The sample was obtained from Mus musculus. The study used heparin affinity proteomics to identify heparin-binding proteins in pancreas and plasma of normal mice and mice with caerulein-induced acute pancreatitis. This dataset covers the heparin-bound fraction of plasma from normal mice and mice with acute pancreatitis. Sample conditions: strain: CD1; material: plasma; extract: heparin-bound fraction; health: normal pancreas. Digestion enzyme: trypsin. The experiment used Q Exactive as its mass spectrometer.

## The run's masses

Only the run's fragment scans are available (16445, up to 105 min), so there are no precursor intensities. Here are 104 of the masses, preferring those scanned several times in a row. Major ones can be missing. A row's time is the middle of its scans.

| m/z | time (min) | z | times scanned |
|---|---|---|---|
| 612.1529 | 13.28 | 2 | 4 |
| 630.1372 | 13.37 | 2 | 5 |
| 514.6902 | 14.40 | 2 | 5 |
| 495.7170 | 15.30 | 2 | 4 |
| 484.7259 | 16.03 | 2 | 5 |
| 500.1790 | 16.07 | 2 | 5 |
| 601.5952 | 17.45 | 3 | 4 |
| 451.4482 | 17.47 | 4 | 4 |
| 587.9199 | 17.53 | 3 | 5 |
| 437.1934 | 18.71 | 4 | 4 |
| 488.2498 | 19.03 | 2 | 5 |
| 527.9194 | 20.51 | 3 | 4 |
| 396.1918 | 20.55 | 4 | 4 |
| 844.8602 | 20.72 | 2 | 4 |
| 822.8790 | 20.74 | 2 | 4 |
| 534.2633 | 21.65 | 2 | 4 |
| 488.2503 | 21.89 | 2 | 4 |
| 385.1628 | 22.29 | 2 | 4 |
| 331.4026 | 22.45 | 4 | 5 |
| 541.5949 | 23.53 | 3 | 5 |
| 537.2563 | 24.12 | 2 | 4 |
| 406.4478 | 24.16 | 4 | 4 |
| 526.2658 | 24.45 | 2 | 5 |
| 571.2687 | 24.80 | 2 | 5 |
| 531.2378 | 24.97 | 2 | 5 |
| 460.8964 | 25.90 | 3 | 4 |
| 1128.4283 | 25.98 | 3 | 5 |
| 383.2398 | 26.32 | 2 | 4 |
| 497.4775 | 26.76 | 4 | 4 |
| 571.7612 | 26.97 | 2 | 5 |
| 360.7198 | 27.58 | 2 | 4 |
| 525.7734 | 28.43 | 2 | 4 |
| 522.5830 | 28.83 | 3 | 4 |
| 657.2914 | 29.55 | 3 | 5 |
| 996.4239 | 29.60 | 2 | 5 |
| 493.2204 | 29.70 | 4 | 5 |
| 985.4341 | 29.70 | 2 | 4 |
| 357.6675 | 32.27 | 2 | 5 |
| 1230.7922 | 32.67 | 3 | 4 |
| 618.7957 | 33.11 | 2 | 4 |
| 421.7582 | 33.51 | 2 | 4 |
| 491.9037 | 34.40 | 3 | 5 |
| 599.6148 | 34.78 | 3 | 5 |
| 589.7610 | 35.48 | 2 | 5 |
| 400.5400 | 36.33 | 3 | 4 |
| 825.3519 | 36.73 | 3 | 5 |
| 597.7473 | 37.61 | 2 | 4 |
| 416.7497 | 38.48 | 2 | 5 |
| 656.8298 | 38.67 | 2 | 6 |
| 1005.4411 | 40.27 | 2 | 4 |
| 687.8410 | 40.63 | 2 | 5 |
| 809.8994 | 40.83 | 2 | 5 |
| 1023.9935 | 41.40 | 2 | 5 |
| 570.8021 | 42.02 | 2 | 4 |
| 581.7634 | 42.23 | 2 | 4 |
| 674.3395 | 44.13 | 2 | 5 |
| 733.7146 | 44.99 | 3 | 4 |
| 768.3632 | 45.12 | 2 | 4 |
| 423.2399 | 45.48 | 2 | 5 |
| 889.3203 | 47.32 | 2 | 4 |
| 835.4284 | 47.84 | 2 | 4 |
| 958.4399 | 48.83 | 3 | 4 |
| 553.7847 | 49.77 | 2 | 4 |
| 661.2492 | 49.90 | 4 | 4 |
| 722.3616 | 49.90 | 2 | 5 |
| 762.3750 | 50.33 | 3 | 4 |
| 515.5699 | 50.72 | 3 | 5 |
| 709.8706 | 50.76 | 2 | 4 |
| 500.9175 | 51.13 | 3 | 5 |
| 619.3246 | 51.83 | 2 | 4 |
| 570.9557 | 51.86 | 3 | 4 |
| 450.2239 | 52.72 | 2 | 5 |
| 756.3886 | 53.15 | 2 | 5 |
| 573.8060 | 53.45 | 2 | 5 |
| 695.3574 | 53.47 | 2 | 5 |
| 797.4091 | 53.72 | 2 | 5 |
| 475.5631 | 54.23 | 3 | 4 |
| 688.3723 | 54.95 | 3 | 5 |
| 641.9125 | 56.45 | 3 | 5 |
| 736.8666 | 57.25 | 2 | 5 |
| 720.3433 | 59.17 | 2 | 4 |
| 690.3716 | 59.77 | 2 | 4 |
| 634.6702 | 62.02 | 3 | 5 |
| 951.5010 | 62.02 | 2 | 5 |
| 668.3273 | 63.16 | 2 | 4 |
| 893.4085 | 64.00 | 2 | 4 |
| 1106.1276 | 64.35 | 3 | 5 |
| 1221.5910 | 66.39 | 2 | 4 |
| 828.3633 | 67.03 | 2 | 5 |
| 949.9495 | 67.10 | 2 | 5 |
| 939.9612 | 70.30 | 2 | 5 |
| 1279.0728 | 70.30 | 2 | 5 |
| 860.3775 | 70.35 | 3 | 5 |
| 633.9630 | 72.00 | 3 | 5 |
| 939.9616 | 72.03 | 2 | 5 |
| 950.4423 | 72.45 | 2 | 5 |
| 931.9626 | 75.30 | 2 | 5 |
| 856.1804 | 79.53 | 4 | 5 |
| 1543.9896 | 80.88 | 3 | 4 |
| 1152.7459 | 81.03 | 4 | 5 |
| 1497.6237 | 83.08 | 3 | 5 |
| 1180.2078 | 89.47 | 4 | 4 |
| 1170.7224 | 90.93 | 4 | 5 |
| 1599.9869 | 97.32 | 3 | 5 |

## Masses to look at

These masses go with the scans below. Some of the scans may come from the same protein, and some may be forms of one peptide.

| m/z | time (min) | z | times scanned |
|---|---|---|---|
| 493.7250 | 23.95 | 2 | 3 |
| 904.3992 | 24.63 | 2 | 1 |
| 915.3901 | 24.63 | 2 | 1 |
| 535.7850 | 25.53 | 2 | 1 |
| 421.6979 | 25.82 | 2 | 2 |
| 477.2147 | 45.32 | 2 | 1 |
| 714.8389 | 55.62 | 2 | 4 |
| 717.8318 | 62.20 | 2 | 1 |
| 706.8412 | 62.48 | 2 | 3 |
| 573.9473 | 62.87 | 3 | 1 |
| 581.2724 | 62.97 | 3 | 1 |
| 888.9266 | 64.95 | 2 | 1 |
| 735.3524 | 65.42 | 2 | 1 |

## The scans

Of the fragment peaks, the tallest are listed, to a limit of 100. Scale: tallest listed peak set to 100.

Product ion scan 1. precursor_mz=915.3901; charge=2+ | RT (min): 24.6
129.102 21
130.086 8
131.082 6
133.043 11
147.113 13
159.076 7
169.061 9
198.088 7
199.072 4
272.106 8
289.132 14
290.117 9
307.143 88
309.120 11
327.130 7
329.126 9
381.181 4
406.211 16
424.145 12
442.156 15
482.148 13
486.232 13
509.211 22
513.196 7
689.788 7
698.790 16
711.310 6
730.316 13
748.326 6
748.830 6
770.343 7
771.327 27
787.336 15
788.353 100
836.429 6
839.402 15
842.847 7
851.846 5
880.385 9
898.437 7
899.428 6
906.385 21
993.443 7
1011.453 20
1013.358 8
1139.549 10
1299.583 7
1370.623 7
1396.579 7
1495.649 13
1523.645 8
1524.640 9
ID: EGGTDAC[Carbamidomethyl]KGDSGGPLVC[Carbamidomethyl]K plus a sodium ion in place of a proton (+21.982 Da), site not determined (about even, 40%); or anything else (about even, 60%)
Peak assignments: 147.113 [y1]; 307.143 [y2]; 406.211 [y3]; 1011.453 [y10]; 1139.549 [y11]; 1299.583 [y12]; 1370.623 [y13]; 1013.358 [b10]; 1523.645 [b16]; 129.102 [y1-H2O]; 130.086 [y1-NH3]; 289.132 [y2-H2O]; 290.117 [y2-NH3]; 993.443 [y10-H2O]; 169.061 [b2-H2O]; 327.130 [b4-H2O]; 442.156 [b5-H2O]; 513.196 [b6-H2O]; 159.076 [a2]; 1495.649 [a16]; 906.385 [p-H2O^2]; 133.043 [C(cam) immonium]; 1524.640 [b16+i]

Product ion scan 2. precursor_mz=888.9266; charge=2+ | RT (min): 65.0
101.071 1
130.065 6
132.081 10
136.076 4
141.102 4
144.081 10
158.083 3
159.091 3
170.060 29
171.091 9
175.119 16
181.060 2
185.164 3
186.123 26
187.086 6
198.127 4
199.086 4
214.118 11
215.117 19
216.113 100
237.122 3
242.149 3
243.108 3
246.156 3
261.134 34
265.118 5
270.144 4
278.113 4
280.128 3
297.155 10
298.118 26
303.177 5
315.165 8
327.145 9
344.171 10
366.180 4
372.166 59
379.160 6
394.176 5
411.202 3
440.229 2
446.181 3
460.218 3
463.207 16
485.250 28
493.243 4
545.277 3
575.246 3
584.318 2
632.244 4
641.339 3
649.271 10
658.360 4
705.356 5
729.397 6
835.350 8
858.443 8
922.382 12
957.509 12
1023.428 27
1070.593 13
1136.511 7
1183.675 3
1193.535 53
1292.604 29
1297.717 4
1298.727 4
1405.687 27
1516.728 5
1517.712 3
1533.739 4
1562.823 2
ID: [Carbamidomethyl]-WQLVGITSWGEGC[Carbamidomethyl]AR (highly likely, 85%); or anything else (less likely, 15%)
Peak assignments: 175.119 [y1]; 246.156 [y2]; 463.207 [y4]; 649.271 [y6]; 835.350 [y7]; 922.382 [y8]; 1023.428 [y9]; 1136.511 [y10]; 1193.535 [y11]; 1292.604 [y12]; 1405.687 [y13]; 1533.739 [y14]; 372.166 [b2]; 485.250 [b3]; 584.318 [b4]; 641.339 [b5]; 446.181 [y4-NH3]; 632.244 [y6-NH3]; 1516.728 [y14-NH3]; 216.113 [a1]; 344.171 [a2]; 242.149 [internal-QL]; 101.071 [Q immonium]; 159.091 [W immonium]

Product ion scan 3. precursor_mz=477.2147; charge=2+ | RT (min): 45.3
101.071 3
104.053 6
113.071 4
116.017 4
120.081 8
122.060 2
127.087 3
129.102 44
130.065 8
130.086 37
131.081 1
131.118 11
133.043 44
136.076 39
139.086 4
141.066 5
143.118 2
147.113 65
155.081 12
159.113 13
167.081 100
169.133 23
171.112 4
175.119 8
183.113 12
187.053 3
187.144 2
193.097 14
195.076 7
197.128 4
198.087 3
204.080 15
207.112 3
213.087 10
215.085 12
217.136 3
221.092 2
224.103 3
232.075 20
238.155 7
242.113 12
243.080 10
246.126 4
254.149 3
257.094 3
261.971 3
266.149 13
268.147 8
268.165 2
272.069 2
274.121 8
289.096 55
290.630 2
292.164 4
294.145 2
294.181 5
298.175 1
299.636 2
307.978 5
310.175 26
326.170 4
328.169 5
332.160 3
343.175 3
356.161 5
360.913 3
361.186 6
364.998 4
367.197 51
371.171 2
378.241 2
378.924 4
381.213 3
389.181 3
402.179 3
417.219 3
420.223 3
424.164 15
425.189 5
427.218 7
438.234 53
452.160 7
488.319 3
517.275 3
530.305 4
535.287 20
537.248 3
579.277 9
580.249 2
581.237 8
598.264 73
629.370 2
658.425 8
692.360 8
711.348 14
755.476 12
ID: [Gln->pyro-Glu]-QMIC[Carbamidomethyl]AGYK (almost certain, 99%)
Peak assignments: 147.113 [y1]; 310.175 [y2]; 367.197 [y3]; 438.234 [y4]; 598.264 [y5]; 299.636 [y5^2]; 711.348 [y6]; 243.080 [b2]; 356.161 [b3]; 129.102 [y1-H2O]; 130.086 [y1-NH3]; 292.164 [y2-H2O]; 420.223 [y4-H2O]; 581.237 [y5-NH3]; 215.085 [a2]; 328.169 [a3]; 289.096 [internal-C[Carbamidomethyl]AG]; 402.179 [internal-IC[Carbamidomethyl]AG]; 452.160 [internal-C[Carbamidomethyl]AGY]; 101.071 [Q immonium]; 104.053 [M immonium]; 133.043 [C(cam) immonium]; 136.076 [Y immonium]

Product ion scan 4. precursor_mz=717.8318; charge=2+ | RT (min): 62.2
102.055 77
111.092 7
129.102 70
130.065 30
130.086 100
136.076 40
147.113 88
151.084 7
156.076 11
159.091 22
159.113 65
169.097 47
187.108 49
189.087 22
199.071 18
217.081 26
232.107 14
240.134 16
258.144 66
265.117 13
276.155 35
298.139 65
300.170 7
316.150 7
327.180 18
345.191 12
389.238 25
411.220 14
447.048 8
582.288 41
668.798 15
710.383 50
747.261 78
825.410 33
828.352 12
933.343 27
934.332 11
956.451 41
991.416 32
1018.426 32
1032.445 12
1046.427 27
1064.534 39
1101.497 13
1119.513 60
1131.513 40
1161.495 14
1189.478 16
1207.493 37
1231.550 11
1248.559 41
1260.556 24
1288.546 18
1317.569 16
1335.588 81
ID: VSEYMDWILEK with a sodium ion in place of a proton (+21.982 Da) (unlocalised) (highly likely, 90%)
Peak assignments: 147.113 [y1]; 276.155 [y2]; 389.238 [y3]; 825.410 [y6]; 956.451 [y7]; 1119.513 [y8]; 1248.559 [y9]; 1335.588 [y10]; 187.108 [b2]; 316.150 [b3]; 747.261 [b6]; 933.343 [b7]; 1046.427 [b8]; 1288.546 [b10]; 129.102 [y1-H2O]; 130.086 [y1-NH3]; 258.144 [y2-H2O]; 1101.497 [y8-H2O]; 1317.569 [y10-H2O]; 169.097 [b2-H2O]; 298.139 [b3-H2O]; 159.113 [a2]; 1018.426 [a8]; 1260.556 [a10]; 189.087 [internal-SE-CO]; 199.071 [internal-SE-H2O]; 217.081 [internal-SE]; 300.170 [internal-WI]; 102.055 [E immonium]; 136.076 [Y immonium]; 159.091 [W immonium]

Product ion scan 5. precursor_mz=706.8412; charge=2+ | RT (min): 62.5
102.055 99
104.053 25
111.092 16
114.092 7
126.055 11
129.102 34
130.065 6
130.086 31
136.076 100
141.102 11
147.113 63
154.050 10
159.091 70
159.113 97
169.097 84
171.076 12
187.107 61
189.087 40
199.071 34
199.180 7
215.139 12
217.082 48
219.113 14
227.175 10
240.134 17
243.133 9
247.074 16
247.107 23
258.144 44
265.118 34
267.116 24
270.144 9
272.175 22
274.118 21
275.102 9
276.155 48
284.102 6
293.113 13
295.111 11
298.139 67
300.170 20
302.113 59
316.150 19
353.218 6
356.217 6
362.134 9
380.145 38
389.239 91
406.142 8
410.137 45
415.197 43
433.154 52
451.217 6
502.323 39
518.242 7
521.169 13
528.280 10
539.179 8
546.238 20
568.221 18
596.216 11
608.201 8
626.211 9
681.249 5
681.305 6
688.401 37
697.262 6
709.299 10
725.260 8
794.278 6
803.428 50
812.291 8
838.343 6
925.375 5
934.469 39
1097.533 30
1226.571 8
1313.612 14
Compared with scan 4, the neutral mass is about 21.98 Da lighter. Recurring here: that scan's b2, b3, y1, y2 and y3. Shifted by that mass: that scan's y6 to 803.428, y7 to 934.469, y8 to 1097.533, y9 to 1226.571, y10 to 1313.612.
ID: VSEYMDWILEK (almost certain, 99%)
Peak assignments: 147.113 [y1]; 276.155 [y2]; 389.239 [y3]; 502.323 [y4]; 688.401 [y5]; 803.428 [y6]; 934.469 [y7]; 1097.533 [y8]; 1226.571 [y9]; 1313.612 [y10]; 187.107 [b2]; 316.150 [b3]; 129.102 [y1-H2O]; 130.086 [y1-NH3]; 258.144 [y2-H2O]; 169.097 [b2-H2O]; 298.139 [b3-H2O]; 159.113 [a2]; 189.087 [internal-SE-CO]; 199.071 [internal-SE-H2O]; 199.180 [internal-IL-CO]; 215.139 [internal-LE-CO]; 217.082 [internal-SE]; 227.175 [internal-IL]; 243.133 [internal-LE]; 247.074 [internal-MD]; 265.118 [internal-EY-CO]; 267.116 [internal-YM-CO]; 272.175 [internal-WI-CO]; 274.118 [internal-DW-CO]; 275.102 [internal-EY-H2O]; 293.113 [internal-EY]; 295.111 [internal-YM]; 300.170 [internal-WI]; 302.113 [internal-DW]; 356.217 [internal-ILE]; 362.134 [internal-SEY-H2O]; 380.145 [internal-SEY]; 410.137 [internal-YMD]; 415.197 [internal-DWI]; 433.154 [internal-MDW]; 528.280 [internal-DWIL]; 539.179 [internal-EYMD]; 546.238 [internal-MDWI]; 596.216 [internal-YMDW]; 102.055 [E immonium]; 104.053 [M immonium]; 136.076 [Y immonium]; 159.091 [W immonium]

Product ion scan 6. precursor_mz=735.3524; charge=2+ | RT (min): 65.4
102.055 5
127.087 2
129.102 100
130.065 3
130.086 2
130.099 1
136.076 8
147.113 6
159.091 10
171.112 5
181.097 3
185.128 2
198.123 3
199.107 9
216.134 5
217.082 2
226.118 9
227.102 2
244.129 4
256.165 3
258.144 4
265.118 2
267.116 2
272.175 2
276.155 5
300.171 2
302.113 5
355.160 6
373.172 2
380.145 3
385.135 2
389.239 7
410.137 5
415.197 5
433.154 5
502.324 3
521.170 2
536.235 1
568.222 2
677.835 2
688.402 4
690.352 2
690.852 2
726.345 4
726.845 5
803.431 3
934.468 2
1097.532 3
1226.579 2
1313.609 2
Against scan 5, this peptide measures about 57.02 Da heavier. Recurring here: scan 5's y3, y4, y5, y6, y7, y8, y9 and y10. Moved by the same mass: scan 5's b2 to 244.129, b3 to 373.172.
ID: [Carbamidomethyl]-VSEYMDWILEK (highly likely, 90%)
Peak assignments: 147.113 [y1]; 276.155 [y2]; 389.239 [y3]; 502.324 [y4]; 688.402 [y5]; 803.431 [y6]; 934.468 [y7]; 1097.532 [y8]; 1226.579 [y9]; 1313.609 [y10]; 244.129 [b2]; 373.172 [b3]; 536.235 [b4]; 130.086 [y1-NH3]; 258.144 [y2-H2O]; 226.118 [b2-H2O]; 355.160 [b3-H2O]; 129.102 [a1]; 216.134 [a2]; 726.345 [p-H2O^2]; 726.845 [p-NH3^2]; 217.082 [internal-SE]; 272.175 [internal-WI-CO]; 300.171 [internal-WI]; 302.113 [internal-DW]; 380.145 [internal-SEY]; 410.137 [internal-YMD]; 415.197 [internal-DWI]; 433.154 [internal-MDW]; 102.055 [E immonium]; 136.076 [Y immonium]; 159.091 [W immonium]

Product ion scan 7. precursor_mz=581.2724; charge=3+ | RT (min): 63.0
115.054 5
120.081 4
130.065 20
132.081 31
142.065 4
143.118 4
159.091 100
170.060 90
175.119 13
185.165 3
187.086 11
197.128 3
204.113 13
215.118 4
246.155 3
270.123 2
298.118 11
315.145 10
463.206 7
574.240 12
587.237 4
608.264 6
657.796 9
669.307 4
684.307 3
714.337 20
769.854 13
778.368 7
Against scan 2, this peptide measures about 35.04 Da lighter. The peaks in common include scan 2's y1, y2 and y4.
ID: WQLVGITSWGEGC[Carbamidomethyl]AR with a sodium ion in place of a proton (+21.982 Da); the site is not settled (highly likely, 90%)
Peak assignments: 175.119 [y1]; 246.155 [y2]; 463.206 [y4]; 608.264 [y11^2]; 657.796 [y12^2]; 714.337 [y13^2]; 778.368 [y14^2]; 315.145 [b2]; 769.854 [y14-NH3^2]; 298.118 [b2-NH3]; 159.091 [W immonium]

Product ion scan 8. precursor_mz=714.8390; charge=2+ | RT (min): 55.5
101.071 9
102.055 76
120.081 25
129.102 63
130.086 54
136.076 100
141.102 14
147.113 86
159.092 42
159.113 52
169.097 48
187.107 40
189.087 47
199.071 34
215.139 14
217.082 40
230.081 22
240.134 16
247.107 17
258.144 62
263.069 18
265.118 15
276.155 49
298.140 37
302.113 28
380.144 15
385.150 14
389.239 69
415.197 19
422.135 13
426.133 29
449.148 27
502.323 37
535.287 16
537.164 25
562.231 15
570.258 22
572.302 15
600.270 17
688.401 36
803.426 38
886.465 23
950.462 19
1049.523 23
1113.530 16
Against scan 5, this peptide measures about 16.00 Da heavier. Shared peaks include that scan's b2, y1, y2, y3, y4, y5 and y6. Shifted by that mass: that scan's y7 to 950.462, y8 to 1113.530.
ID: VSEYM[Oxidation]DWILEK (almost certain, 99%)
Peak assignments: 147.113 [y1]; 276.155 [y2]; 389.239 [y3]; 502.323 [y4]; 688.401 [y5]; 803.426 [y6]; 950.462 [y7]; 1113.530 [y8]; 187.107 [b2]; 129.102 [y1-H2O]; 130.086 [y1-NH3]; 258.144 [y2-H2O]; 886.465 [y7-CH4SO]; 1049.523 [y8-CH4SO]; 169.097 [b2-H2O]; 298.140 [b3-H2O]; 159.113 [a2]; 189.087 [internal-SE-CO]; 199.071 [internal-SE-H2O]; 217.082 [internal-SE]; 263.069 [internal-M[Oxidation]D]; 302.113 [internal-DW]; 380.144 [internal-SEY]; 415.197 [internal-DWI]; 426.133 [internal-YM[Oxidation]D]; 449.148 [internal-M[Oxidation]DW]; 562.231 [internal-M[Oxidation]DWI]; 102.055 [E immonium]; 136.076 [Y immonium]; 159.092 [W immonium]

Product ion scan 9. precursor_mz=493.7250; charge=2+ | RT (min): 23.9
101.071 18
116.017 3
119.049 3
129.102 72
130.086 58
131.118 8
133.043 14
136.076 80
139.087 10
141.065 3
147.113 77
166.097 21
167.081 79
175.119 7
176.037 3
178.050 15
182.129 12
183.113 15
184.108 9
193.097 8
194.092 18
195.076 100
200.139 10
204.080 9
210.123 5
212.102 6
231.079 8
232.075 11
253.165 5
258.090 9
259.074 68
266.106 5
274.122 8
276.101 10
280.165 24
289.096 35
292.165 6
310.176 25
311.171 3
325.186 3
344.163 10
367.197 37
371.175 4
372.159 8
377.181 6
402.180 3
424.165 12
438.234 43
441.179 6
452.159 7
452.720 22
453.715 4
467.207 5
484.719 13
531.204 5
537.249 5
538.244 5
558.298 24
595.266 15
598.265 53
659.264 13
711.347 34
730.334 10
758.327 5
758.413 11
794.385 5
Against scan 3, this peptide measures about 33.02 Da heavier. Recurring here: scan 3's y1, y2, y3, y4, y5 and y6. Moved by the same mass: that scan's b2 to 276.101.
ID: QM[Oxidation]IC[Carbamidomethyl]AGYK (almost certain, 99%)
Peak assignments: 147.113 [y1]; 310.176 [y2]; 367.197 [y3]; 438.234 [y4]; 598.265 [y5]; 711.347 [y6]; 276.101 [b2]; 129.102 [y1-H2O]; 130.086 [y1-NH3]; 292.165 [y2-H2O]; 794.385 [y7-CH4SO]; 212.102 [b2-CH4SO]; 258.090 [b2-H2O]; 259.074 [b2-NH3]; 325.186 [b3-CH4SO]; 371.175 [b3-H2O]; 372.159 [b3-NH3]; 531.204 [b4-H2O]; 659.264 [b6-H2O]; 101.071 [a1]; 484.719 [p-H2O^2]; 204.080 [internal-C[Carbamidomethyl]A-CO]; 232.075 [internal-C[Carbamidomethyl]A]; 274.122 [internal-IC[Carbamidomethyl]]; 289.096 [internal-C[Carbamidomethyl]AG]; 402.180 [internal-IC[Carbamidomethyl]AG]; 452.159 [internal-C[Carbamidomethyl]AGY]; 133.043 [C(cam) immonium]; 136.076 [Y immonium]

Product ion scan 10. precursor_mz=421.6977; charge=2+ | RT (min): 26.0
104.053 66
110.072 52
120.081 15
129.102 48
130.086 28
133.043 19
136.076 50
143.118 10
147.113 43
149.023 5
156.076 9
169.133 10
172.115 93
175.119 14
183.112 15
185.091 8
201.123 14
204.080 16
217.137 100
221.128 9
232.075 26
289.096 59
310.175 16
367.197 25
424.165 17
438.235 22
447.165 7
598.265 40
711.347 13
Relative to scan 3, the neutral mass is about 111.03 Da lighter. Shared peaks include scan 3's y1, y2, y3, y4, y5 and y6.
ID: MIC[Carbamidomethyl]AGYK (almost certain, 99%)
Peak assignments: 147.113 [y1]; 310.175 [y2]; 367.197 [y3]; 438.235 [y4]; 598.265 [y5]; 711.347 [y6]; 129.102 [y1-H2O]; 130.086 [y1-NH3]; 217.137 [a2]; 204.080 [internal-C[Carbamidomethyl]A-CO]; 232.075 [internal-C[Carbamidomethyl]A]; 289.096 [internal-C[Carbamidomethyl]AG]; 104.053 [M immonium]; 133.043 [C(cam) immonium]; 136.076 [Y immonium]

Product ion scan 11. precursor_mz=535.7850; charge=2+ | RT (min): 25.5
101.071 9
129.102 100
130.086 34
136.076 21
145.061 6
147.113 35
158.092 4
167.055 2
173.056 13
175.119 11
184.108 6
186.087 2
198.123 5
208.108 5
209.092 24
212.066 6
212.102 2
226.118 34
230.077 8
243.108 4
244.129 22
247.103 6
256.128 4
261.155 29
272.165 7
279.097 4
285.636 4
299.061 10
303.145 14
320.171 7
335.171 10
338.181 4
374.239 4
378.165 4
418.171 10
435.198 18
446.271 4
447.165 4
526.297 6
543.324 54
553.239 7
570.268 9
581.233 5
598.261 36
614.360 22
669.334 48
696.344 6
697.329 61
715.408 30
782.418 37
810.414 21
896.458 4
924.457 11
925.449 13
ID: YRDYVINK (almost certain, 99%)
Peak assignments: 147.113 [y1]; 261.155 [y2]; 374.239 [y3]; 320.171 [b2]; 435.198 [b3]; 598.261 [b4]; 697.329 [b5]; 810.414 [b6]; 924.457 [b7]; 129.102 [y1-H2O]; 130.086 [y1-NH3]; 244.129 [y2-NH3]; 303.145 [b2-NH3]; 418.171 [b3-NH3]; 581.233 [b4-NH3]; 570.268 [a4]; 669.334 [a5]; 782.418 [a6]; 896.458 [a7]; 378.165 [internal-DYV]; 136.076 [Y immonium]
Probable co-eluting peptide: DGGQTAPASIR [z=2] - 173.056 [b2]; 175.119 [y1]; 230.077 [b3]; 446.271 [y4]; 543.324 [y5]; 614.360 [y6]; 715.408 [y7]

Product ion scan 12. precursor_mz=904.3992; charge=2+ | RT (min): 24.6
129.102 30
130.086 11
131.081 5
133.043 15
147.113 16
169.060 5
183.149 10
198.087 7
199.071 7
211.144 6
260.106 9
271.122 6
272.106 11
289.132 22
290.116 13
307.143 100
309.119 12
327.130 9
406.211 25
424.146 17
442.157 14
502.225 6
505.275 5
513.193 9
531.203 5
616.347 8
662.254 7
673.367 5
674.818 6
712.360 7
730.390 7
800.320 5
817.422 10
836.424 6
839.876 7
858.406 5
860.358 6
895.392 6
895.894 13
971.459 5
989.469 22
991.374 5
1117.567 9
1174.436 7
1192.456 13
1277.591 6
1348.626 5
ID: EGGTDAC[Carbamidomethyl]KGDSGGPLVC[Carbamidomethyl]K (almost certain, 99%)
Peak assignments: 147.113 [y1]; 307.143 [y2]; 406.211 [y3]; 616.347 [y5]; 673.367 [y6]; 730.390 [y7]; 817.422 [y8]; 989.469 [y10]; 1117.567 [y11]; 1277.591 [y12]; 1348.626 [y13]; 674.818 [y13^2]; 839.876 [y17^2]; 531.203 [b6]; 991.374 [b10]; 1192.456 [b13]; 129.102 [y1-H2O]; 130.086 [y1-NH3]; 289.132 [y2-H2O]; 290.116 [y2-NH3]; 971.459 [y10-H2O]; 169.060 [b2-H2O]; 327.130 [b4-H2O]; 442.157 [b5-H2O]; 513.193 [b6-H2O]; 1174.436 [b13-H2O]; 895.392 [p-H2O^2]; 895.894 [p-NH3^2]; 183.149 [internal-PL-CO]; 211.144 [internal-PL]; 260.106 [internal-VC[Carbamidomethyl]]; 133.043 [C(cam) immonium]

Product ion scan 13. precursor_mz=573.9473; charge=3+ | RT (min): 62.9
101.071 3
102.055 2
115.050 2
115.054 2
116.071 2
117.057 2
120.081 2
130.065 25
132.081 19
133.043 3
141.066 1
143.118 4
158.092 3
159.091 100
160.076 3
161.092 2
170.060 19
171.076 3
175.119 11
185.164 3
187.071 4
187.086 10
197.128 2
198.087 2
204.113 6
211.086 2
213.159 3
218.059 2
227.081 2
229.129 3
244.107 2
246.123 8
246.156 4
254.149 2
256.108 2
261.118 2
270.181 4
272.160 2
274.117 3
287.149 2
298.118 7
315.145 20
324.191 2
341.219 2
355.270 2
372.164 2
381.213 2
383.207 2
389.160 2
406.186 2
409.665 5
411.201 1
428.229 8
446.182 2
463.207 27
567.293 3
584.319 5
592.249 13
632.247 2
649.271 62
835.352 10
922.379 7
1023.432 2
Relative to scan 2, this peptide measures about 57.02 Da lighter. Shared peaks include that scan's y1, y2, y4, y6, y7, y8 and y9. Moved by the same mass: scan 2's b2 to 315.145, b3 to 428.229, b5 to 584.319.
ID: WQLVGITSWGEGC[Carbamidomethyl]AR (almost certain, 99%)
Peak assignments: 175.119 [y1]; 246.156 [y2]; 406.186 [y3]; 463.207 [y4]; 592.249 [y5]; 649.271 [y6]; 835.352 [y7]; 922.379 [y8]; 1023.432 [y9]; 315.145 [b2]; 428.229 [b3]; 584.319 [b5]; 158.092 [y1-NH3]; 229.129 [y2-NH3]; 389.160 [y3-NH3]; 446.182 [y4-NH3]; 632.247 [y6-NH3]; 409.665 [y7-NH3^2]; 298.118 [b2-NH3]; 411.201 [b3-NH3]; 567.293 [b5-NH3]; 287.149 [a2]; 185.164 [internal-LV-CO]; 187.071 [internal-GE]; 213.159 [internal-LV]; 218.059 [internal-GC[Carbamidomethyl]]; 244.107 [internal-WG]; 246.123 [internal-SW-CO]; 254.149 [internal-GIT-H2O]; 256.108 [internal-SW-H2O]; 270.181 [internal-LVG]; 272.160 [internal-GIT]; 274.117 [internal-SW]; 341.219 [internal-QLV]; 101.071 [Q immonium]; 102.055 [E immonium]; 133.043 [C(cam) immonium]; 159.091 [W immonium]

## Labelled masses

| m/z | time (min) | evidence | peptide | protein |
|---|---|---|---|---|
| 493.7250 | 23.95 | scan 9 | QM[Oxidation]IC[Carbamidomethyl]AGYK | Klkb1 |
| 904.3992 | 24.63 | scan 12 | EGGTDAC[Carbamidomethyl]KGDSGGPLVC[Carbamidomethyl]K | Klkb1 |
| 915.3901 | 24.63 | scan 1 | EGGTDAC[Carbamidomethyl]KGDSGGPLVC[Carbamidomethyl]K and a sodium ion in place of a proton (+21.982 Da), position not fixed by the fragments (only a guess) | Klkb1, if the peptide is right |
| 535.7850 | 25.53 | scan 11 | YRDYVINK | Klkb1 |
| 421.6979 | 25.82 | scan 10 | MIC[Carbamidomethyl]AGYK | Klkb1 (or a close relative) |
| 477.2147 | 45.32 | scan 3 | [Gln->pyro-Glu]-QMIC[Carbamidomethyl]AGYK | Klkb1 |
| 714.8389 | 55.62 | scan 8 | VSEYM[Oxidation]DWILEK | Klkb1 |
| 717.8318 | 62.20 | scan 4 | VSEYMDWILEK plus a sodium ion in place of a proton (+21.982 Da), site not determined | Klkb1 |
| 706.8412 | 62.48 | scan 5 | VSEYMDWILEK | Klkb1 |
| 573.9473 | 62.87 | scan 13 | WQLVGITSWGEGC[Carbamidomethyl]AR | Klkb1 |
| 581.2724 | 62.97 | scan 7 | WQLVGITSWGEGC[Carbamidomethyl]AR, carrying a sodium ion in place of a proton (+21.982 Da) at an undetermined site | Klkb1 |
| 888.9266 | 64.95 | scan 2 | [Carbamidomethyl]-WQLVGITSWGEGC[Carbamidomethyl]AR | Klkb1 |
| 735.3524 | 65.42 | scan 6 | [Carbamidomethyl]-VSEYMDWILEK | Klkb1 |

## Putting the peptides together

- Scans 2, 3, 4, 5, 6, 7, 8, 9, 10, 11, 12 and 13: 6 peptides of Plasma kallikrein (Klkb1, P26262). These scans cover residues 552-585, 590-604 and 614-624 of its 638 residues. 1 of the peptides could also come from a close relative. Scan 1 may belong here too.